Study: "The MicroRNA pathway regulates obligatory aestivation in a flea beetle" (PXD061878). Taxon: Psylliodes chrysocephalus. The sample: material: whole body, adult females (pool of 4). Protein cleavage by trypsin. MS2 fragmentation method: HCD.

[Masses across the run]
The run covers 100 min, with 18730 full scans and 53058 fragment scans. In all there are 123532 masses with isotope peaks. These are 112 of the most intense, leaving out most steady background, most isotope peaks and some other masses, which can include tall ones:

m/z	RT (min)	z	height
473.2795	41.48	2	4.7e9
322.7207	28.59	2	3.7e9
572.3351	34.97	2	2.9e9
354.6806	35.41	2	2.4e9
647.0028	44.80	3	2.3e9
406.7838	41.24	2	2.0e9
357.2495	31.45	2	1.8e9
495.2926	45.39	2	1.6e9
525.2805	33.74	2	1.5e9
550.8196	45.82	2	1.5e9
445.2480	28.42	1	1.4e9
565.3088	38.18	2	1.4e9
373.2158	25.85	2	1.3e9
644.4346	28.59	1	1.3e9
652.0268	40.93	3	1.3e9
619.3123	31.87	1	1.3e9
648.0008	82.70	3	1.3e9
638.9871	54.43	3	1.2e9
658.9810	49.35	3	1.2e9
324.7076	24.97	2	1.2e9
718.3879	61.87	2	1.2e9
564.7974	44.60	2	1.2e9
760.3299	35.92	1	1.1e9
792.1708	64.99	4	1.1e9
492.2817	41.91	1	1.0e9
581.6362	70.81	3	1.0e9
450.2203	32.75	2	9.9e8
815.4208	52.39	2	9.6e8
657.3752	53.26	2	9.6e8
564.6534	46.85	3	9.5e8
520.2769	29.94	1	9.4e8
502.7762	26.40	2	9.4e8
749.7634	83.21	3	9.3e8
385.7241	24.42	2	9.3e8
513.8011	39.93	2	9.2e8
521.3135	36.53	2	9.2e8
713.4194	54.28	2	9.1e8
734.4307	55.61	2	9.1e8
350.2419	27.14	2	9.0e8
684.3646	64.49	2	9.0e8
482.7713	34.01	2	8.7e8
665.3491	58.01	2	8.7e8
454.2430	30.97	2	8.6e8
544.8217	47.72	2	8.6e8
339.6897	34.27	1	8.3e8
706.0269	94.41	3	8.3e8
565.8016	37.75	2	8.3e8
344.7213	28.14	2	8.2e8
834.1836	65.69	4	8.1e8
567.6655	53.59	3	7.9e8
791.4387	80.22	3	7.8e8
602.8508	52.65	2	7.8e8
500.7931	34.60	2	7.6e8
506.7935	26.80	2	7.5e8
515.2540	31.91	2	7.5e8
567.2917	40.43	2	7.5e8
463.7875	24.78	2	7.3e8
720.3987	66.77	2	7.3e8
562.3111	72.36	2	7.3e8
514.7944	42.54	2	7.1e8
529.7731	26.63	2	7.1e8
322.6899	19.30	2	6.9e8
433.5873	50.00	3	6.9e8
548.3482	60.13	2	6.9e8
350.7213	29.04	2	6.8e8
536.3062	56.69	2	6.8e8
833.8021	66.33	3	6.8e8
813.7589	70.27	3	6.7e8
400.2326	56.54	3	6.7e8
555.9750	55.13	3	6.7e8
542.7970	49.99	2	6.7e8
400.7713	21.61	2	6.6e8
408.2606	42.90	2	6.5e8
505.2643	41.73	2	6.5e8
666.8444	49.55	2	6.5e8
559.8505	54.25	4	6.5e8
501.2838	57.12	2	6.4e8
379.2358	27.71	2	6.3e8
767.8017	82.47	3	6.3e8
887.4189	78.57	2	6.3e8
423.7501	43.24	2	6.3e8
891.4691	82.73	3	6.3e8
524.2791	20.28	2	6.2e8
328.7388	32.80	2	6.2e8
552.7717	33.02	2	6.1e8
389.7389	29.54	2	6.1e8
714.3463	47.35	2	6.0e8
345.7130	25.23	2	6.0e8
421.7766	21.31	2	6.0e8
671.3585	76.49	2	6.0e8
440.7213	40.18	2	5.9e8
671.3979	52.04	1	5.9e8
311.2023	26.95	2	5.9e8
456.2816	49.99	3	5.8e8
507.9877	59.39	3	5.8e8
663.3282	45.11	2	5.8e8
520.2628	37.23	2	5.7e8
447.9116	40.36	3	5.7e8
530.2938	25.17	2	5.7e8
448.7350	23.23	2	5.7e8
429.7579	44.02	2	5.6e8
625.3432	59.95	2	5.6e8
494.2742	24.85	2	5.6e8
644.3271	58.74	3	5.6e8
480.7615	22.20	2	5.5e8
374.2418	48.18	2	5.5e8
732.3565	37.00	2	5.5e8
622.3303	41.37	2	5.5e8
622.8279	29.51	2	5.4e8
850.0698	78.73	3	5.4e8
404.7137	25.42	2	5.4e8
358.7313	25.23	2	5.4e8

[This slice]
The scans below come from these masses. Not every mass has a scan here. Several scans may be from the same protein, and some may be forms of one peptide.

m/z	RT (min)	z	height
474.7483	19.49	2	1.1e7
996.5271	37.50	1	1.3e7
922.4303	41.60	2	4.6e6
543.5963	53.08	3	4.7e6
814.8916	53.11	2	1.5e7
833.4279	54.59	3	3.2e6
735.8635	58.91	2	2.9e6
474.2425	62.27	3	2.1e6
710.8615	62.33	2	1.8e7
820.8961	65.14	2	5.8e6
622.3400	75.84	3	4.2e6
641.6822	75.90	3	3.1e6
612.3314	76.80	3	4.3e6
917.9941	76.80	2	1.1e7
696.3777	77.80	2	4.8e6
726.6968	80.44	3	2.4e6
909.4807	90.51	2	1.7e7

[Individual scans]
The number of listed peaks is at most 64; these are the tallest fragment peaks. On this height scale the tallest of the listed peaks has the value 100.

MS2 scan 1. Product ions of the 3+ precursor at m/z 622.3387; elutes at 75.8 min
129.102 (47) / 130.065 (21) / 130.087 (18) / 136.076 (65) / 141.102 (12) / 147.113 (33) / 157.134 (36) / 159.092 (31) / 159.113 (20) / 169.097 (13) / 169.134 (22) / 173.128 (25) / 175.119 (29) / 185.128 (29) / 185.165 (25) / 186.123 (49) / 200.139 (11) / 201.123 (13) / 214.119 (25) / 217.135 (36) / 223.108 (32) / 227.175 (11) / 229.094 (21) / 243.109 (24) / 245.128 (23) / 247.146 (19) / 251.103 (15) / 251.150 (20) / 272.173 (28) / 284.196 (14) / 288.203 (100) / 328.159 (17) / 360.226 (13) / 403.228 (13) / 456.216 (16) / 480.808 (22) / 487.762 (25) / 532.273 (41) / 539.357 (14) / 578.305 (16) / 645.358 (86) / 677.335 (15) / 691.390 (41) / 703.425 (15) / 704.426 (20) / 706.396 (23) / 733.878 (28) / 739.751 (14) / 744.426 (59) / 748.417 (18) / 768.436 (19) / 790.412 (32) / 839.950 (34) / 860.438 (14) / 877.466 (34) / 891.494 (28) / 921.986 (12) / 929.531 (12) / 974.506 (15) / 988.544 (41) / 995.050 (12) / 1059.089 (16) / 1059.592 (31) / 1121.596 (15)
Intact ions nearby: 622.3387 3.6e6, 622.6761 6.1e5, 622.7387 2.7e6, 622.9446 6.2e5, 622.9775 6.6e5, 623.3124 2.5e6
Ranking:
- NNVLHLWPFVIEDLR (99%)
From: F-actin monooxygenase (PSYICH_LOCUS3089, A0A9P0G9X8)
Marked peaks: 175.119: y1 +R, 288.203: y2 +L, 403.228: y3 +D, 532.273: y4 +E, 645.358: y5 +I, 744.426: y6 +V, 891.494: y7 +F, 988.544: y8 +P, 229.094: b2 +NN, 328.159: b3 +V, 578.305: b5 +LH, 691.390: b6 +L, 877.466: b7 +W, 487.762: b8^2 +P, 1121.596: b9 +F, 860.438: b7-NH3, 360.226: int(FVI), 159.092: imm. W

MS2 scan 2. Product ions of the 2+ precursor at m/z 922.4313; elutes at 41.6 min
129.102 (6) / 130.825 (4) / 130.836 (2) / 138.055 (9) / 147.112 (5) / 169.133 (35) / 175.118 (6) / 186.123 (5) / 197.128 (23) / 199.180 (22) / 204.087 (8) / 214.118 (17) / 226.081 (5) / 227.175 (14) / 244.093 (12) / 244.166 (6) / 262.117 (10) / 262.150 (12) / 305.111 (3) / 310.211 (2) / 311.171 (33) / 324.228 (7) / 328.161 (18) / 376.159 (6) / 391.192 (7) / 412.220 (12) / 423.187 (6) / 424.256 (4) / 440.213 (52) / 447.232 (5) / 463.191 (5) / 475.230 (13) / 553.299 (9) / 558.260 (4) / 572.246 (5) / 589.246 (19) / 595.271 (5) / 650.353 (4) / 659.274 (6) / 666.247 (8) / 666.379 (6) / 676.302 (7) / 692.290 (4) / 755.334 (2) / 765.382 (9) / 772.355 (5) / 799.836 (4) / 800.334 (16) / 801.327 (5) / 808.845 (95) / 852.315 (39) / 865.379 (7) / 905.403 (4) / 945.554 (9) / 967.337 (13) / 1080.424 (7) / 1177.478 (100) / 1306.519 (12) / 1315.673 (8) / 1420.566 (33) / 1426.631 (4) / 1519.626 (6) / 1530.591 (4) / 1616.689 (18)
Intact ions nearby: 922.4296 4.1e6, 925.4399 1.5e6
Ranking:
- ILPVNEPLDGEC(cam)DESR at M+1 (99%)
From: Amidophosphoribosyltransferase (PSYICH_LOCUS7445, A0A9P0G812)
Marked peaks: 175.118: y1 +R, 262.150: y2 +S, 391.192: y3 +E, 666.247: y5 +C(cam)D, 852.315: y7 +GE, 967.337: y8 +D, 1080.424: y9 +L, 1177.478: y10 +P, 589.246: y10^2, 1306.519: y11 +E, 1420.566: y12 +N, 1519.626: y13 +V, 1616.689: y14 +P, 808.845: y14^2, 865.379: y15^2 +L, 227.175: b2 +IL, 324.228: b3 +P, 666.379: b6 +VNE, 799.836: y14-H2O^2, 800.334: y14-NH3^2, 199.180: a2, 169.133: int(PV-CO), 186.123: int(VN-CO), 197.128: int(PV), 214.118: int(VN), 226.081: int(NE-H2O), 244.093: int(NE), 310.211: int(LPV), 311.171: int(PVN), 424.256: int(LPVN), 440.213: int(PVNE), 650.353: int(PVNEPL)

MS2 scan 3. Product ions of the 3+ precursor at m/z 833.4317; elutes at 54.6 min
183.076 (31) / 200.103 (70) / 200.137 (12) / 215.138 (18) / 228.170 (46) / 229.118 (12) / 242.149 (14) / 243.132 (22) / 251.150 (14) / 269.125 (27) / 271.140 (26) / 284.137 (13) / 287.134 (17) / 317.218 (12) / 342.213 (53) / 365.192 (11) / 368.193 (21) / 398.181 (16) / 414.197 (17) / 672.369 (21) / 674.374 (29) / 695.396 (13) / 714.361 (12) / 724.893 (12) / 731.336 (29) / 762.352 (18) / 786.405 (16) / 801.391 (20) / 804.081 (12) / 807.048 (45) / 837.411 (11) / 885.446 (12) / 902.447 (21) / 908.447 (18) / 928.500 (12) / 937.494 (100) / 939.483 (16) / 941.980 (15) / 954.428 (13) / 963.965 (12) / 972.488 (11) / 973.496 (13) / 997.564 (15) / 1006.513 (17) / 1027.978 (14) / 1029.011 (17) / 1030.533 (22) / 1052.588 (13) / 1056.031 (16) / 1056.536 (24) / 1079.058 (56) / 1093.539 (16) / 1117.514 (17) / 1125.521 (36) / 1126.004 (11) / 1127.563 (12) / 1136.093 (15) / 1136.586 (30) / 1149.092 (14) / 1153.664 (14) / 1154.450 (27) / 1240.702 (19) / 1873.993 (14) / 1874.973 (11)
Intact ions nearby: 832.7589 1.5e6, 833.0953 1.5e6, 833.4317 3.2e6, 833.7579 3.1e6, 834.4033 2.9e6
Ranking:
- AQSVVEIEMDQTIIHQPTTLDK at M+2 (90%)
Marked peaks: 674.374: y6, 939.483: y8 +HQ, 1052.588: y9 +I, 885.446: y15^2, 941.980: y16^2 +I, 1006.513: y17^2 +E, 1056.031: y18^2 +V, 1149.092: y20^2 +SV, 200.103: b2 +AQ, 287.134: b3 +S, 183.076: b2-NH3, 269.125: b3-H2O, 368.193: b4-H2O, 1056.536: y18^2 isotope

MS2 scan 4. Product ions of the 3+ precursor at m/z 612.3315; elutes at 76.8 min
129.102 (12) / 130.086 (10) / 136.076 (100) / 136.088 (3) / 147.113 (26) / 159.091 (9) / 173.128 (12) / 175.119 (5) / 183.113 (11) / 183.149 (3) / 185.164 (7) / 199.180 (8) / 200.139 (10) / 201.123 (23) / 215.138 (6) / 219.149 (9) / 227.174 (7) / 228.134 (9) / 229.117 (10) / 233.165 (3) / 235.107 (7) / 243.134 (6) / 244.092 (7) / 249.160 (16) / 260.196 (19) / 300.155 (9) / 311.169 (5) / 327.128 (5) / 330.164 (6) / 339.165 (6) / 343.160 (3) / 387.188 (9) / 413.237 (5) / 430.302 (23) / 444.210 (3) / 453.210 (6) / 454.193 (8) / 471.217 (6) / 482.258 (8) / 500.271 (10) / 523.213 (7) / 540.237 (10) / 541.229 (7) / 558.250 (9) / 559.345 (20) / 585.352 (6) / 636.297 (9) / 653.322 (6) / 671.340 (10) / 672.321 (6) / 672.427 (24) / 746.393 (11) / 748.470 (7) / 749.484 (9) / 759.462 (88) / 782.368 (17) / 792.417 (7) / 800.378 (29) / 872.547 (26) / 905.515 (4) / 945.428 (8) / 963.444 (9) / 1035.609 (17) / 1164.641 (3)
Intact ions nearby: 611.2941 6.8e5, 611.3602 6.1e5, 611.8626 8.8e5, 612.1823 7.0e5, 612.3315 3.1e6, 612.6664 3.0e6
Ranking:
- QVGADSLEYLSLEGLIK (99%)
From: Amidophosphoribosyltransferase (PSYICH_LOCUS7445, A0A9P0G812)
Marked peaks: 147.113: y1 +K, 260.196: y2 +I, 430.302: y4 +GL, 559.345: y5 +E, 672.427: y6 +L, 759.462: y7 +S, 872.547: y8 +L, 1035.609: y9 +Y, 1164.641: y10 +E, 228.134: b2 +QV, 471.217: b5 +GAD, 558.250: b6 +S, 671.340: b7 +L, 800.378: b8 +E, 963.444: b9 +Y, 129.102: y1-H2O, 130.086: y1-NH3, 339.165: b4-NH3, 453.210: b5-H2O, 454.193: b5-NH3, 540.237: b6-H2O, 541.229: b6-NH3, 653.322: b7-H2O, 782.368: b8-H2O, 945.428: b9-H2O, 200.139: a2, 173.128: int(SL-CO), 183.113: int(SL-H2O), 199.180: int(LI-CO), 201.123: int(SL), 215.138: int(LE-CO), 227.174: int(LI), 243.134: int(LE), 244.092: int(GAD), 300.155: int(LEG), 330.164: int(SLE), 343.160: int(VGAD), 387.188: int(ADSL), 413.237: int(LEGL), 136.076: imm. Y

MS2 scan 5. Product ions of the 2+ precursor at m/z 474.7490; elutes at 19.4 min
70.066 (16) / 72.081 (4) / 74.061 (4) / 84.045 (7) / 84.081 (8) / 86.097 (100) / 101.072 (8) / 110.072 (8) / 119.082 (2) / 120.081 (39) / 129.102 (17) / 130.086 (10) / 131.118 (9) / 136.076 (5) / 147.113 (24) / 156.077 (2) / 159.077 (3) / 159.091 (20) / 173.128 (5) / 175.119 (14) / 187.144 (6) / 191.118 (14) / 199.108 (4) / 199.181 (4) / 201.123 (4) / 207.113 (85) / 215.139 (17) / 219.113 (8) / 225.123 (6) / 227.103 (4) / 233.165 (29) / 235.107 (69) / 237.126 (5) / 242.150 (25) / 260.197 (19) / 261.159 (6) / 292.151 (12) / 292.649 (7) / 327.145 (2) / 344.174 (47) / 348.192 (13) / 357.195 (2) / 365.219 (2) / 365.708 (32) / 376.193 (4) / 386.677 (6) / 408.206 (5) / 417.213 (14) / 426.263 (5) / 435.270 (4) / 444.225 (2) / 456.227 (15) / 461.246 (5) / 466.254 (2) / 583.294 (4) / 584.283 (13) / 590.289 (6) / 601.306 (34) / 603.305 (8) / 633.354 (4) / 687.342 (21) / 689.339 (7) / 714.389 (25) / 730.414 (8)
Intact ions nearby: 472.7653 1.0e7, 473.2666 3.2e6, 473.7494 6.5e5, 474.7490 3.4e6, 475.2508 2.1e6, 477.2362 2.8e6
Ranking:
- SFIQPSNR (95%)
From: Amidophosphoribosyltransferase (PSYICH_LOCUS7445, A0A9P0G812)
Marked peaks: 175.119: y1 +R, 376.193: y3 +SN, 237.126: y4^2 +P, 601.306: y5 +Q, 714.389: y6 +I, 235.107: b2 +SF, 348.192: b3 +I, 583.294: y5-H2O, 584.283: y5-NH3, 292.151: y5-H2O^2, 207.113: a2, 233.165: int(FI-CO), 242.150: int(IQ), 261.159: int(FI), 70.066: imm. P, 84.045: imm. Q-NH3, 86.097: imm. L/I, 101.072: imm. Q, 120.081: imm. F

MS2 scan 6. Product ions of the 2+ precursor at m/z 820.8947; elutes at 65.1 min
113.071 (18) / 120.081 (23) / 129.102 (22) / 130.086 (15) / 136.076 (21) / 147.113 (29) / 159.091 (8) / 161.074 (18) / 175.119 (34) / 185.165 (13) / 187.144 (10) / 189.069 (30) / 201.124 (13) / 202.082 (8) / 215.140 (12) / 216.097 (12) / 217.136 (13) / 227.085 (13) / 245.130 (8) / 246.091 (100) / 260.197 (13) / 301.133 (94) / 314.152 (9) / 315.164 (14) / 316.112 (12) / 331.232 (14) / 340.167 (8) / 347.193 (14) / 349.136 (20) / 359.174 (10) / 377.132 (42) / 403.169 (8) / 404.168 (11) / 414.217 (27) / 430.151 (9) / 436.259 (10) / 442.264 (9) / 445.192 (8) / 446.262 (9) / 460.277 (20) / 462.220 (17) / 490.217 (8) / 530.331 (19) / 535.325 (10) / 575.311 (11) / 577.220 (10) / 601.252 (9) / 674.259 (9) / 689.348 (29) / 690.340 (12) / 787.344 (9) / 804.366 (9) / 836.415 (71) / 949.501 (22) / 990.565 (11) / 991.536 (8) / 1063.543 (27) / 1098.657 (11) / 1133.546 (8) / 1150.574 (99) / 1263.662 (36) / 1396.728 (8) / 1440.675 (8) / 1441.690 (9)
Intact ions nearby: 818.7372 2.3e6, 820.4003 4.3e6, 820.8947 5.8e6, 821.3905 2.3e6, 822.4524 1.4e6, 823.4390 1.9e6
Ranking:
- GMGMISNIFNDEAIK at M+1 (99%)
From: Amidophosphoribosyltransferase (PSYICH_LOCUS7445, A0A9P0G812)
Marked peaks: 147.113: y1 +K, 260.197: y2 +I, 331.232: y3 +A, 460.277: y4 +E, 689.348: y6 +ND, 836.415: y7 +F, 949.501: y8 +I, 1063.543: y9 +N, 1150.574: y10 +S, 1263.662: y11 +I, 189.069: b2 +GM, 246.091: b3 +G, 377.132: b4 +M, 490.217: b5 +I, 129.102: y1-H2O, 130.086: y1-NH3, 442.264: y4-H2O, 1133.546: y10-NH3, 674.259: b7-NH3, 787.344: b8-NH3, 161.074: a2, 349.136: a4, 462.220: a5, 201.124: int(IS), 202.082: int(SN), 217.136: int(MI-CO), 245.130: int(MI), 315.164: int(ISN), 316.112: int(DEA), 120.081: imm. F

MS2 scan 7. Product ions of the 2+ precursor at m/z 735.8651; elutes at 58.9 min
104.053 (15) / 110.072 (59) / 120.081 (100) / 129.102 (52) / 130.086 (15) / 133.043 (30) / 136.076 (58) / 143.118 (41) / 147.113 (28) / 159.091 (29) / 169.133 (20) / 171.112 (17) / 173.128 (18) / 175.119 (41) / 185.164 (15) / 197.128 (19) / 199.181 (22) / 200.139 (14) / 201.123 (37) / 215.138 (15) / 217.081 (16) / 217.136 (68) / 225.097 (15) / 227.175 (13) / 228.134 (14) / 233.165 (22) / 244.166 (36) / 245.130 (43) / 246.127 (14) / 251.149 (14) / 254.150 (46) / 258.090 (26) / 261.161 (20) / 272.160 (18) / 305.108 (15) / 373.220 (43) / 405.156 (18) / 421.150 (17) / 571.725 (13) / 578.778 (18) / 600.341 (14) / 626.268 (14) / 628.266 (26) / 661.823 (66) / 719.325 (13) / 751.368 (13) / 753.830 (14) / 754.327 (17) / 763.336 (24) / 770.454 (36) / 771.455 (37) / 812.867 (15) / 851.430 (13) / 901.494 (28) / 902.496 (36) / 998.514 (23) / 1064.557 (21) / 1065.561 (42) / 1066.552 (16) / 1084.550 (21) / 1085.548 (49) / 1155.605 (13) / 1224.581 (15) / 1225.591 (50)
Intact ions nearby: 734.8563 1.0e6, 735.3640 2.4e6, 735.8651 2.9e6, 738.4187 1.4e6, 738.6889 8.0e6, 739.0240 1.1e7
Ranking:
- FPC(cam)YMGINIPTR at M+2 (90%)
From: Amidophosphoribosyltransferase (PSYICH_LOCUS7445, A0A9P0G812)
Marked peaks: 175.119: y1 +R, 373.220: y3 +PT, 600.341: y5 +NI, 770.454: y7 +GI, 901.494: y8 +M, 1064.557: y9 +Y, 1224.581: y10 +C(cam), 245.130: b2 +FP, 405.156: b3 +C(cam), 217.136: a2, 104.053: imm. M, 120.081: imm. F, 133.043: imm. C(cam), 136.076: imm. Y, 771.455: y7 isotope, 902.496: y8 isotope, 1065.561: y9 isotope, 1225.591: y10 isotope

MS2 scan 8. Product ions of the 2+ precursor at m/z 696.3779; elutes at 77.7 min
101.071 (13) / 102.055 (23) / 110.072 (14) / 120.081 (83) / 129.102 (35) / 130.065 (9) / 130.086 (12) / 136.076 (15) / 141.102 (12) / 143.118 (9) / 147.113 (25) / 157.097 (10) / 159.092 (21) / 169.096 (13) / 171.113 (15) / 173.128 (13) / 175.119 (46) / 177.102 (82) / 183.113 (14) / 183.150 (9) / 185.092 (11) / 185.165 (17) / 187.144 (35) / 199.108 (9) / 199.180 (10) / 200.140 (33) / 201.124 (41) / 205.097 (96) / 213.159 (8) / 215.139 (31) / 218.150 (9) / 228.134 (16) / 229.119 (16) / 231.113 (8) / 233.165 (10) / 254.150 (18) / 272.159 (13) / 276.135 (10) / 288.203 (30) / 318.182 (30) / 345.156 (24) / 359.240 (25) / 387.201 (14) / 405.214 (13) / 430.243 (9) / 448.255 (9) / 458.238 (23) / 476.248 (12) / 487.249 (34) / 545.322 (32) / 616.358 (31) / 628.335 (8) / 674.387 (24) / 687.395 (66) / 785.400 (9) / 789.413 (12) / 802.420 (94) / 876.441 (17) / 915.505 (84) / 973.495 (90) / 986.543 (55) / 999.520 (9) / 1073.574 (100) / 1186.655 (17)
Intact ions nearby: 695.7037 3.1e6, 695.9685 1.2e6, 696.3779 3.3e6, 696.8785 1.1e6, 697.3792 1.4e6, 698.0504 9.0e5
Ranking:
- GFLSALDAAWAIR at M+1 (99%)
From: F-actin monooxygenase (PSYICH_LOCUS3089, A0A9P0G9X8)
Marked peaks: 175.119: y1 +R, 288.203: y2 +I, 359.240: y3 +A, 545.322: y4 +W, 616.358: y5 +A, 687.395: y6 +A, 802.420: y7 +D, 915.505: y8 +L, 986.543: y9 +A, 1073.574: y10 +S, 1186.655: y11 +L, 205.097: b2 +GF, 318.182: b3 +L, 405.214: b4 +S, 476.248: b5 +A, 785.400: y7-NH3, 387.201: b4-H2O, 458.238: b5-H2O, 177.102: a2, 448.255: a5, 173.128: int(LS-CO), 183.113: int(LS-H2O), 201.124: int(LS), 229.119: int(LD), 254.150: int(LSA-H2O), 272.159: int(LSA), 120.081: imm. F, 159.092: imm. W

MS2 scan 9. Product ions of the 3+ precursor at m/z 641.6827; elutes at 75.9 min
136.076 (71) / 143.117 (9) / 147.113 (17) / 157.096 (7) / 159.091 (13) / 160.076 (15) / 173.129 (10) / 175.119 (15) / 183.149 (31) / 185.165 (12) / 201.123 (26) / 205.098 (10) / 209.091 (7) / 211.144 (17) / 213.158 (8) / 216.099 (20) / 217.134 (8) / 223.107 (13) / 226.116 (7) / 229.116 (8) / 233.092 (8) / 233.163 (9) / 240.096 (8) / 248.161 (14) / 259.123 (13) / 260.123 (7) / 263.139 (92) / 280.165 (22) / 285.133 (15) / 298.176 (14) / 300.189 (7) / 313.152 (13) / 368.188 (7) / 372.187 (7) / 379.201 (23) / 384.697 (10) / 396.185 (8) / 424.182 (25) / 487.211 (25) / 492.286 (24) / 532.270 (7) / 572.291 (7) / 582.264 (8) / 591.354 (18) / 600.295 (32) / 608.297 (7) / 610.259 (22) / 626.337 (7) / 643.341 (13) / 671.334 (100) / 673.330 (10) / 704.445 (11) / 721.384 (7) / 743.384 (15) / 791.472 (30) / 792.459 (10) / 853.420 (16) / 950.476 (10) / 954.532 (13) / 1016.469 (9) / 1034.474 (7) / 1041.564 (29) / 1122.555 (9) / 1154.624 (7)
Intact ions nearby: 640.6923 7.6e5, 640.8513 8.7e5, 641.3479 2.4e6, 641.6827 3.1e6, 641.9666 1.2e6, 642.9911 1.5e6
Ranking:
- HFMALAPLSYSLVIMTK at M+1 (99%)
From: Amidophosphoribosyltransferase (PSYICH_LOCUS7445, A0A9P0G812)
Marked peaks: 147.113: y1 +K, 248.161: y2 +T, 379.201: y3 +M, 492.286: y4 +I, 591.354: y5 +V, 791.472: y7 +SL, 954.532: y8 +Y, 1041.564: y9 +S, 285.133: b2 +HF, 487.211: b4 +MA, 600.295: b5 +L, 671.334: b6 +A, 384.697: b7^2 +P, 643.341: a6, 173.129: int(LS-CO), 183.149: int(PL-CO), 185.165: int(LV-CO), 201.123: int(LS), 211.144: int(PL), 213.158: int(LV), 280.165: int(PLS-H2O), 298.176: int(PLS), 300.189: int(SLV), 136.076: imm. Y

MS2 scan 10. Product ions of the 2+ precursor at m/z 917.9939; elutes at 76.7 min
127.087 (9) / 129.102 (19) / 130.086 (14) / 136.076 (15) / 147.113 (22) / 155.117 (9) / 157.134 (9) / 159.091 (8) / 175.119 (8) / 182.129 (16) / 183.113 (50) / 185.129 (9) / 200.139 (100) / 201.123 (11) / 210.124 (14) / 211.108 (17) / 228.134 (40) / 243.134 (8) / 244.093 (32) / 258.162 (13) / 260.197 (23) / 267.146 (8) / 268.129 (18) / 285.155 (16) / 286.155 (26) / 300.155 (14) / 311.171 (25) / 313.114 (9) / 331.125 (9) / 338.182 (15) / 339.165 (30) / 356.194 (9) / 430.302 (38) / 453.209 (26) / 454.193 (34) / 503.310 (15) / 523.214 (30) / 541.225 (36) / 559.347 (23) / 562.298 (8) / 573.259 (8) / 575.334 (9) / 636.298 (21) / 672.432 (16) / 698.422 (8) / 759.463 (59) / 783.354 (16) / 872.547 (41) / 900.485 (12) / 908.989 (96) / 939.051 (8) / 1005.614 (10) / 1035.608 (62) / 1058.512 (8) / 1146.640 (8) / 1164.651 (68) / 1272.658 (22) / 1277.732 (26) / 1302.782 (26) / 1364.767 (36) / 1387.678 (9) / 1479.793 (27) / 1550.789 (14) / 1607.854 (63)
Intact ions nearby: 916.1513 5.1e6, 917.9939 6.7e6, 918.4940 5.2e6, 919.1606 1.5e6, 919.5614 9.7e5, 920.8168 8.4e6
Same neutral mass as scan 4, at another charge and at about the same time. The peaks in common include scan 4's y2, y4, y5, y6, y7, y8, y9 and y10.
Ranking:
- QVGADSLEYLSLEGLIK (99%)
From: Amidophosphoribosyltransferase (PSYICH_LOCUS7445, A0A9P0G812)
Marked peaks: 147.113: y1 +K, 260.197: y2 +I, 430.302: y4 +GL, 559.347: y5 +E, 672.432: y6 +L, 759.463: y7 +S, 872.547: y8 +L, 1035.608: y9 +Y, 1164.651: y10 +E, 1277.732: y11 +L, 1364.767: y12 +S, 1479.793: y13 +D, 1607.854: y15 +GA, 228.134: b2 +QV, 285.155: b3 +G, 356.194: b4 +A, 129.102: y1-H2O, 130.086: y1-NH3, 1146.640: y10-H2O, 210.124: b2-H2O, 211.108: b2-NH3, 267.146: b3-H2O, 268.129: b3-NH3, 338.182: b4-H2O, 339.165: b4-NH3, 453.209: b5-H2O, 454.193: b5-NH3, 541.225: b6-NH3, 783.354: b8-NH3, 1058.512: b10-H2O, 1387.678: b13-H2O, 200.139: a2, 908.989: precursor-H2O^2, 183.113: int(SL-H2O), 201.123: int(SL), 243.134: int(LE), 244.093: int(GAD), 300.155: int(LEG), 331.125: int(GADS), 136.076: imm. Y

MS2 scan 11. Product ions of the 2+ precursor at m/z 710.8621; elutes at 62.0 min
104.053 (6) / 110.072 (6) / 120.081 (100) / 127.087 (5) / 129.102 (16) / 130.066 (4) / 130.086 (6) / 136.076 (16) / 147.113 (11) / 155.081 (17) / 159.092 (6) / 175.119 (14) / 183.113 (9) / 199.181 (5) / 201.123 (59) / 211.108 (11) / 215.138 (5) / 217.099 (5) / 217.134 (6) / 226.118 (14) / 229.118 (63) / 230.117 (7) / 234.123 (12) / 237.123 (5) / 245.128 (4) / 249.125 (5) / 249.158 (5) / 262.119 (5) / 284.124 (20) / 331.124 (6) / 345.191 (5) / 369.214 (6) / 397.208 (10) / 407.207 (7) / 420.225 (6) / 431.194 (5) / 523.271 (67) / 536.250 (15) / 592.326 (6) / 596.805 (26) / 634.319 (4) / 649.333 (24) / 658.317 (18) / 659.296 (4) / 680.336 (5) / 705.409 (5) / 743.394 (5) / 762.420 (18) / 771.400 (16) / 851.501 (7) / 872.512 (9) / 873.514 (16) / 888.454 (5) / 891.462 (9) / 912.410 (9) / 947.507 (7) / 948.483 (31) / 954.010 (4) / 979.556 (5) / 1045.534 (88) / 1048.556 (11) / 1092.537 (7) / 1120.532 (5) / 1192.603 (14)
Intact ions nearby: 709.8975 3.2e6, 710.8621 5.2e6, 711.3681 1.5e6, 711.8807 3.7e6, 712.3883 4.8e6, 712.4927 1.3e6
Ranking:
- EVFPGEIIEMTR (99%)
From: Amidophosphoribosyltransferase (PSYICH_LOCUS7445, A0A9P0G812)
Marked peaks: 175.119: y1 +R, 407.207: y3 +MT, 536.250: y4 +E, 649.333: y5 +I, 762.420: y6 +I, 891.462: y7 +E, 948.483: y8 +G, 1045.534: y9 +P, 523.271: y9^2, 1192.603: y10 +F, 596.805: y10^2, 229.118: b2 +EV, 211.108: b2-H2O, 201.123: a2, 127.087: int(PG-CO), 155.081: int(PG), 217.134: int(FP-CO), 245.128: int(FP), 284.124: int(PGE), 397.208: int(PGEI), 431.194: int(FPGE), 104.053: imm. M, 120.081: imm. F

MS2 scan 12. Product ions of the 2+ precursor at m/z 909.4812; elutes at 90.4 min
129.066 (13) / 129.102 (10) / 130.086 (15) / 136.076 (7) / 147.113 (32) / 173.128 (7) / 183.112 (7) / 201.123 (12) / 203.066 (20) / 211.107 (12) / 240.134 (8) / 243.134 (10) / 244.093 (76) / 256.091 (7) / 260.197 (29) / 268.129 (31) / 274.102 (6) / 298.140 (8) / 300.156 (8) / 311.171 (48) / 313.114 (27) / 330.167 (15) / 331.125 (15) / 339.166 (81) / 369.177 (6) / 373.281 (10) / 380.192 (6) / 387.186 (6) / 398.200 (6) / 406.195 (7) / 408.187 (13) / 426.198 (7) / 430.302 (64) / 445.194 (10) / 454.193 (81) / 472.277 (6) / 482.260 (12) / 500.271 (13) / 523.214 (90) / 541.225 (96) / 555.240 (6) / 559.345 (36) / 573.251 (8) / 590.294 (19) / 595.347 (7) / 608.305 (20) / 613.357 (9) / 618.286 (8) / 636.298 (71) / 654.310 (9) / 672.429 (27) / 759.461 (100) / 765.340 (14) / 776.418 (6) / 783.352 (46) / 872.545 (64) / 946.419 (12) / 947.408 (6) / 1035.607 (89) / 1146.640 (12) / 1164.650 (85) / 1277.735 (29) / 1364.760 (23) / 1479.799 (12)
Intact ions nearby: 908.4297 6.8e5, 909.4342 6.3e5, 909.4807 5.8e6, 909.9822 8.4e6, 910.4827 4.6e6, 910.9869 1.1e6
Against scan 4, the neutral mass is about 17.02 Da lighter. The peaks in common include scan 4's y2, y4, y5, y6, y7, y8, y9 and y10. Moved by the same mass: scan 4's b2 to 211.107, b5 to 454.193, b6 to 541.225, b7 to 654.310, b8 to 783.352.
Ranking:
- (pyro)-QVGADSLEYLSLEGLIK (99%)
From: Amidophosphoribosyltransferase (PSYICH_LOCUS7445, A0A9P0G812)
Marked peaks: 147.113: y1 +K, 260.197: y2 +I, 373.281: y3 +L, 430.302: y4 +G, 559.345: y5 +E, 672.429: y6 +L, 759.461: y7 +S, 872.545: y8 +L, 1035.607: y9 +Y, 1164.650: y10 +E, 1277.735: y11 +L, 1364.760: y12 +S, 1479.799: y13 +D, 211.107: b2 +(pyro)-QV, 268.129: b3 +G, 339.166: b4 +A, 454.193: b5 +D, 541.225: b6 +S, 654.310: b7 +L, 783.352: b8 +E, 946.419: b9 +Y, 129.102: y1-H2O, 130.086: y1-NH3, 1146.640: y10-H2O, 523.214: b6-H2O, 636.298: b7-H2O, 765.340: b8-H2O, 183.112: a2, 240.134: a3, 311.171: a4, 426.198: a5, 129.066: int(GA), 173.128: int(SL-CO), 201.123: int(SL), 203.066: int(DS), 243.134: int(LE), 244.093: int(GAD), 256.091: int(ADS-H2O), 274.102: int(ADS), 300.156: int(LEG), 330.167: int(SLE), 331.125: int(GADS), 387.186: int(ADSL), 406.195: int(LEY), 445.194: int(DSLE), 136.076: imm. Y

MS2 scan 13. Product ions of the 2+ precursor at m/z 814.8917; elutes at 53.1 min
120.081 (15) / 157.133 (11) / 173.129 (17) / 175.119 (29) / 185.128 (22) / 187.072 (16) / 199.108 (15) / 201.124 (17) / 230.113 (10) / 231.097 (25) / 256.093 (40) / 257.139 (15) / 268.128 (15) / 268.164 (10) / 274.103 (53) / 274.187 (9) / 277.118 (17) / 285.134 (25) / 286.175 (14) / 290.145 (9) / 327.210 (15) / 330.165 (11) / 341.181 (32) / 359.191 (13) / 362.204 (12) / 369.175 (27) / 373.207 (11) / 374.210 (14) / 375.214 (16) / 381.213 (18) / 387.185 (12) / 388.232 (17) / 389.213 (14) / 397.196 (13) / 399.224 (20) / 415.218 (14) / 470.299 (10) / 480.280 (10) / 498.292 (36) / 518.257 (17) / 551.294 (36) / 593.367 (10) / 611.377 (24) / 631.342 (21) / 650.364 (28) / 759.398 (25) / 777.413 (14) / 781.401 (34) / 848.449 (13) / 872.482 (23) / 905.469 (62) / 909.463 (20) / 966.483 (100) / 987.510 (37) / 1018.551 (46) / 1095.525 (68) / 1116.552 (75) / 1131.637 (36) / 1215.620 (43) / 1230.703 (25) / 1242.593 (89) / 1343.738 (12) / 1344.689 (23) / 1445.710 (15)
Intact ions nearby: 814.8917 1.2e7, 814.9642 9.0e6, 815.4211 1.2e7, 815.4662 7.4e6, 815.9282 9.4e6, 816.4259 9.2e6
Ranking:
- ADSIFEGQMVYNVR (99%)
From: Amidophosphoribosyltransferase (PSYICH_LOCUS7445, A0A9P0G812)
Marked peaks: 175.119: y1 +R, 274.187: y2 +V, 388.232: y3 +N, 551.294: y4 +Y, 650.364: y5 +V, 781.401: y6 +M, 909.463: y7 +Q, 966.483: y8 +G, 1095.525: y9 +E, 1242.593: y10 +F, 187.072: b2 +AD, 274.103: b3 +S, 387.185: b4 +I, 256.093: b3-H2O, 369.175: b4-H2O, 359.191: a4, 120.081: imm. F
Likely co-fragmented peptide: LATEVEDLQLEVDR, charge 2, m/z 815.42; its peaks: 185.128: b2, 286.175: b3, 290.145: y2, 389.213: y3, 415.218: b4, 518.257: y4, 631.342: y5, 759.398: y6, 872.482: y7, 987.510: y8, 1116.552: y9, 1215.620: y10, 1445.710: y12

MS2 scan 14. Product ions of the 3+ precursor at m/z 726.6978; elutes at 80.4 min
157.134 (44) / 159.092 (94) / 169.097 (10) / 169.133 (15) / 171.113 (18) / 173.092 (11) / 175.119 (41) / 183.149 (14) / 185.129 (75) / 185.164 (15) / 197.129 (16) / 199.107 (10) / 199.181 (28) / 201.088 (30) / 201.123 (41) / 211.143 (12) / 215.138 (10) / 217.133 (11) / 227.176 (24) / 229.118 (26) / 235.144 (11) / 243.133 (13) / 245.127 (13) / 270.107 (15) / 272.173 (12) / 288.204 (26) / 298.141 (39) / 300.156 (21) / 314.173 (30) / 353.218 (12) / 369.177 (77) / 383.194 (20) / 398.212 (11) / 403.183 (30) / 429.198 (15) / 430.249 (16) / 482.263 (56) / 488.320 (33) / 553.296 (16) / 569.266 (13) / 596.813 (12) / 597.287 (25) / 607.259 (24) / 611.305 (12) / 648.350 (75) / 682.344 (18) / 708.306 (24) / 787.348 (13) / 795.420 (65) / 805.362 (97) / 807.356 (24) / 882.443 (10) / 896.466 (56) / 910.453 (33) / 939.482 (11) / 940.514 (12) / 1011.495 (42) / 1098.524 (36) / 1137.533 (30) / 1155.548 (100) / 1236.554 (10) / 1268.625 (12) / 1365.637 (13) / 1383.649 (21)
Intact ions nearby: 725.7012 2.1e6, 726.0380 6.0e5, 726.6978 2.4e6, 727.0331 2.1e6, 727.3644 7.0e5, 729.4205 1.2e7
Ranking:
- ILVGDSLLEPFWPTGSGC(cam)AR at M+3 (80%)
From: F-actin monooxygenase (PSYICH_LOCUS3089, A0A9P0G9X8), if the peptide is right
Marked peaks: 175.119: y1 +R, 607.259: y6, 708.306: y7 +T, 805.362: y8 +P, 403.183: y8^2, 227.176: b2 +IL, 787.348: y8-H2O, 199.181: a2, 159.092: imm. W

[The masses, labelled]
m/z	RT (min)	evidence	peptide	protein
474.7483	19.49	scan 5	SFIQPSNR	Amidophosphoribosyltransferase (A0A9P0G812)
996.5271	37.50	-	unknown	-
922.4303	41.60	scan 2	ILPVNEPLDGEC(cam)DESR at M+1	Amidophosphoribosyltransferase (A0A9P0G812)
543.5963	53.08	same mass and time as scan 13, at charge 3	ADSIFEGQMVYNVR	Amidophosphoribosyltransferase (A0A9P0G812)
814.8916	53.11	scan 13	ADSIFEGQMVYNVR	Amidophosphoribosyltransferase (A0A9P0G812)
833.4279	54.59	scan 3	AQSVVEIEMDQTIIHQPTTLDK at M+2	-
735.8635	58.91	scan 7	FPC(cam)YMGINIPTR at M+2	Amidophosphoribosyltransferase (A0A9P0G812)
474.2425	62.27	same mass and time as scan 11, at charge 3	EVFPGEIIEMTR	Amidophosphoribosyltransferase (A0A9P0G812)
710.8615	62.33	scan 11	EVFPGEIIEMTR	Amidophosphoribosyltransferase (A0A9P0G812)
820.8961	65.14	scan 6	GMGMISNIFNDEAIK at M+1	Amidophosphoribosyltransferase (A0A9P0G812)
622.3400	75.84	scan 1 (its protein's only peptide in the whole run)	NNVLHLWPFVIEDLR	F-actin monooxygenase (A0A9P0G9X8) (rests on one peptide)
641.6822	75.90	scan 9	HFMALAPLSYSLVIMTK at M+1	Amidophosphoribosyltransferase (A0A9P0G812)
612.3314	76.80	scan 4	QVGADSLEYLSLEGLIK	Amidophosphoribosyltransferase (A0A9P0G812)
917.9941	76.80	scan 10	QVGADSLEYLSLEGLIK	Amidophosphoribosyltransferase (A0A9P0G812)
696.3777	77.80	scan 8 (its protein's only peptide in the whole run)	GFLSALDAAWAIR at M+1	F-actin monooxygenase (A0A9P0G9X8) (rests on one peptide)
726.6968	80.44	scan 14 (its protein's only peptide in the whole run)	ILVGDSLLEPFWPTGSGC(cam)AR at M+3 (uncertain)	F-actin monooxygenase (A0A9P0G9X8), if the peptide is right (rests on one peptide)
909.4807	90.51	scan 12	(pyro)-QVGADSLEYLSLEGLIK	Amidophosphoribosyltransferase (A0A9P0G812)

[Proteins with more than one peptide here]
- Scans 1 and 8: 2 peptides of F-actin monooxygenase (PSYICH_LOCUS3089, A0A9P0G9X8). These scans cover residues 136-150 and 423-435 of its 2873 residues. Scan 14 may belong here too.
- Scans 2, 4, 5, 6, 7, 9, 10, 11, 12 and 13: 8 peptides of Amidophosphoribosyltransferase (PSYICH_LOCUS7445, A0A9P0G812). These scans cover residues 99-113, 208-224, 244-259, 283-294, 325-338, 391-398, 459-470 and 486-502 of its 541 residues.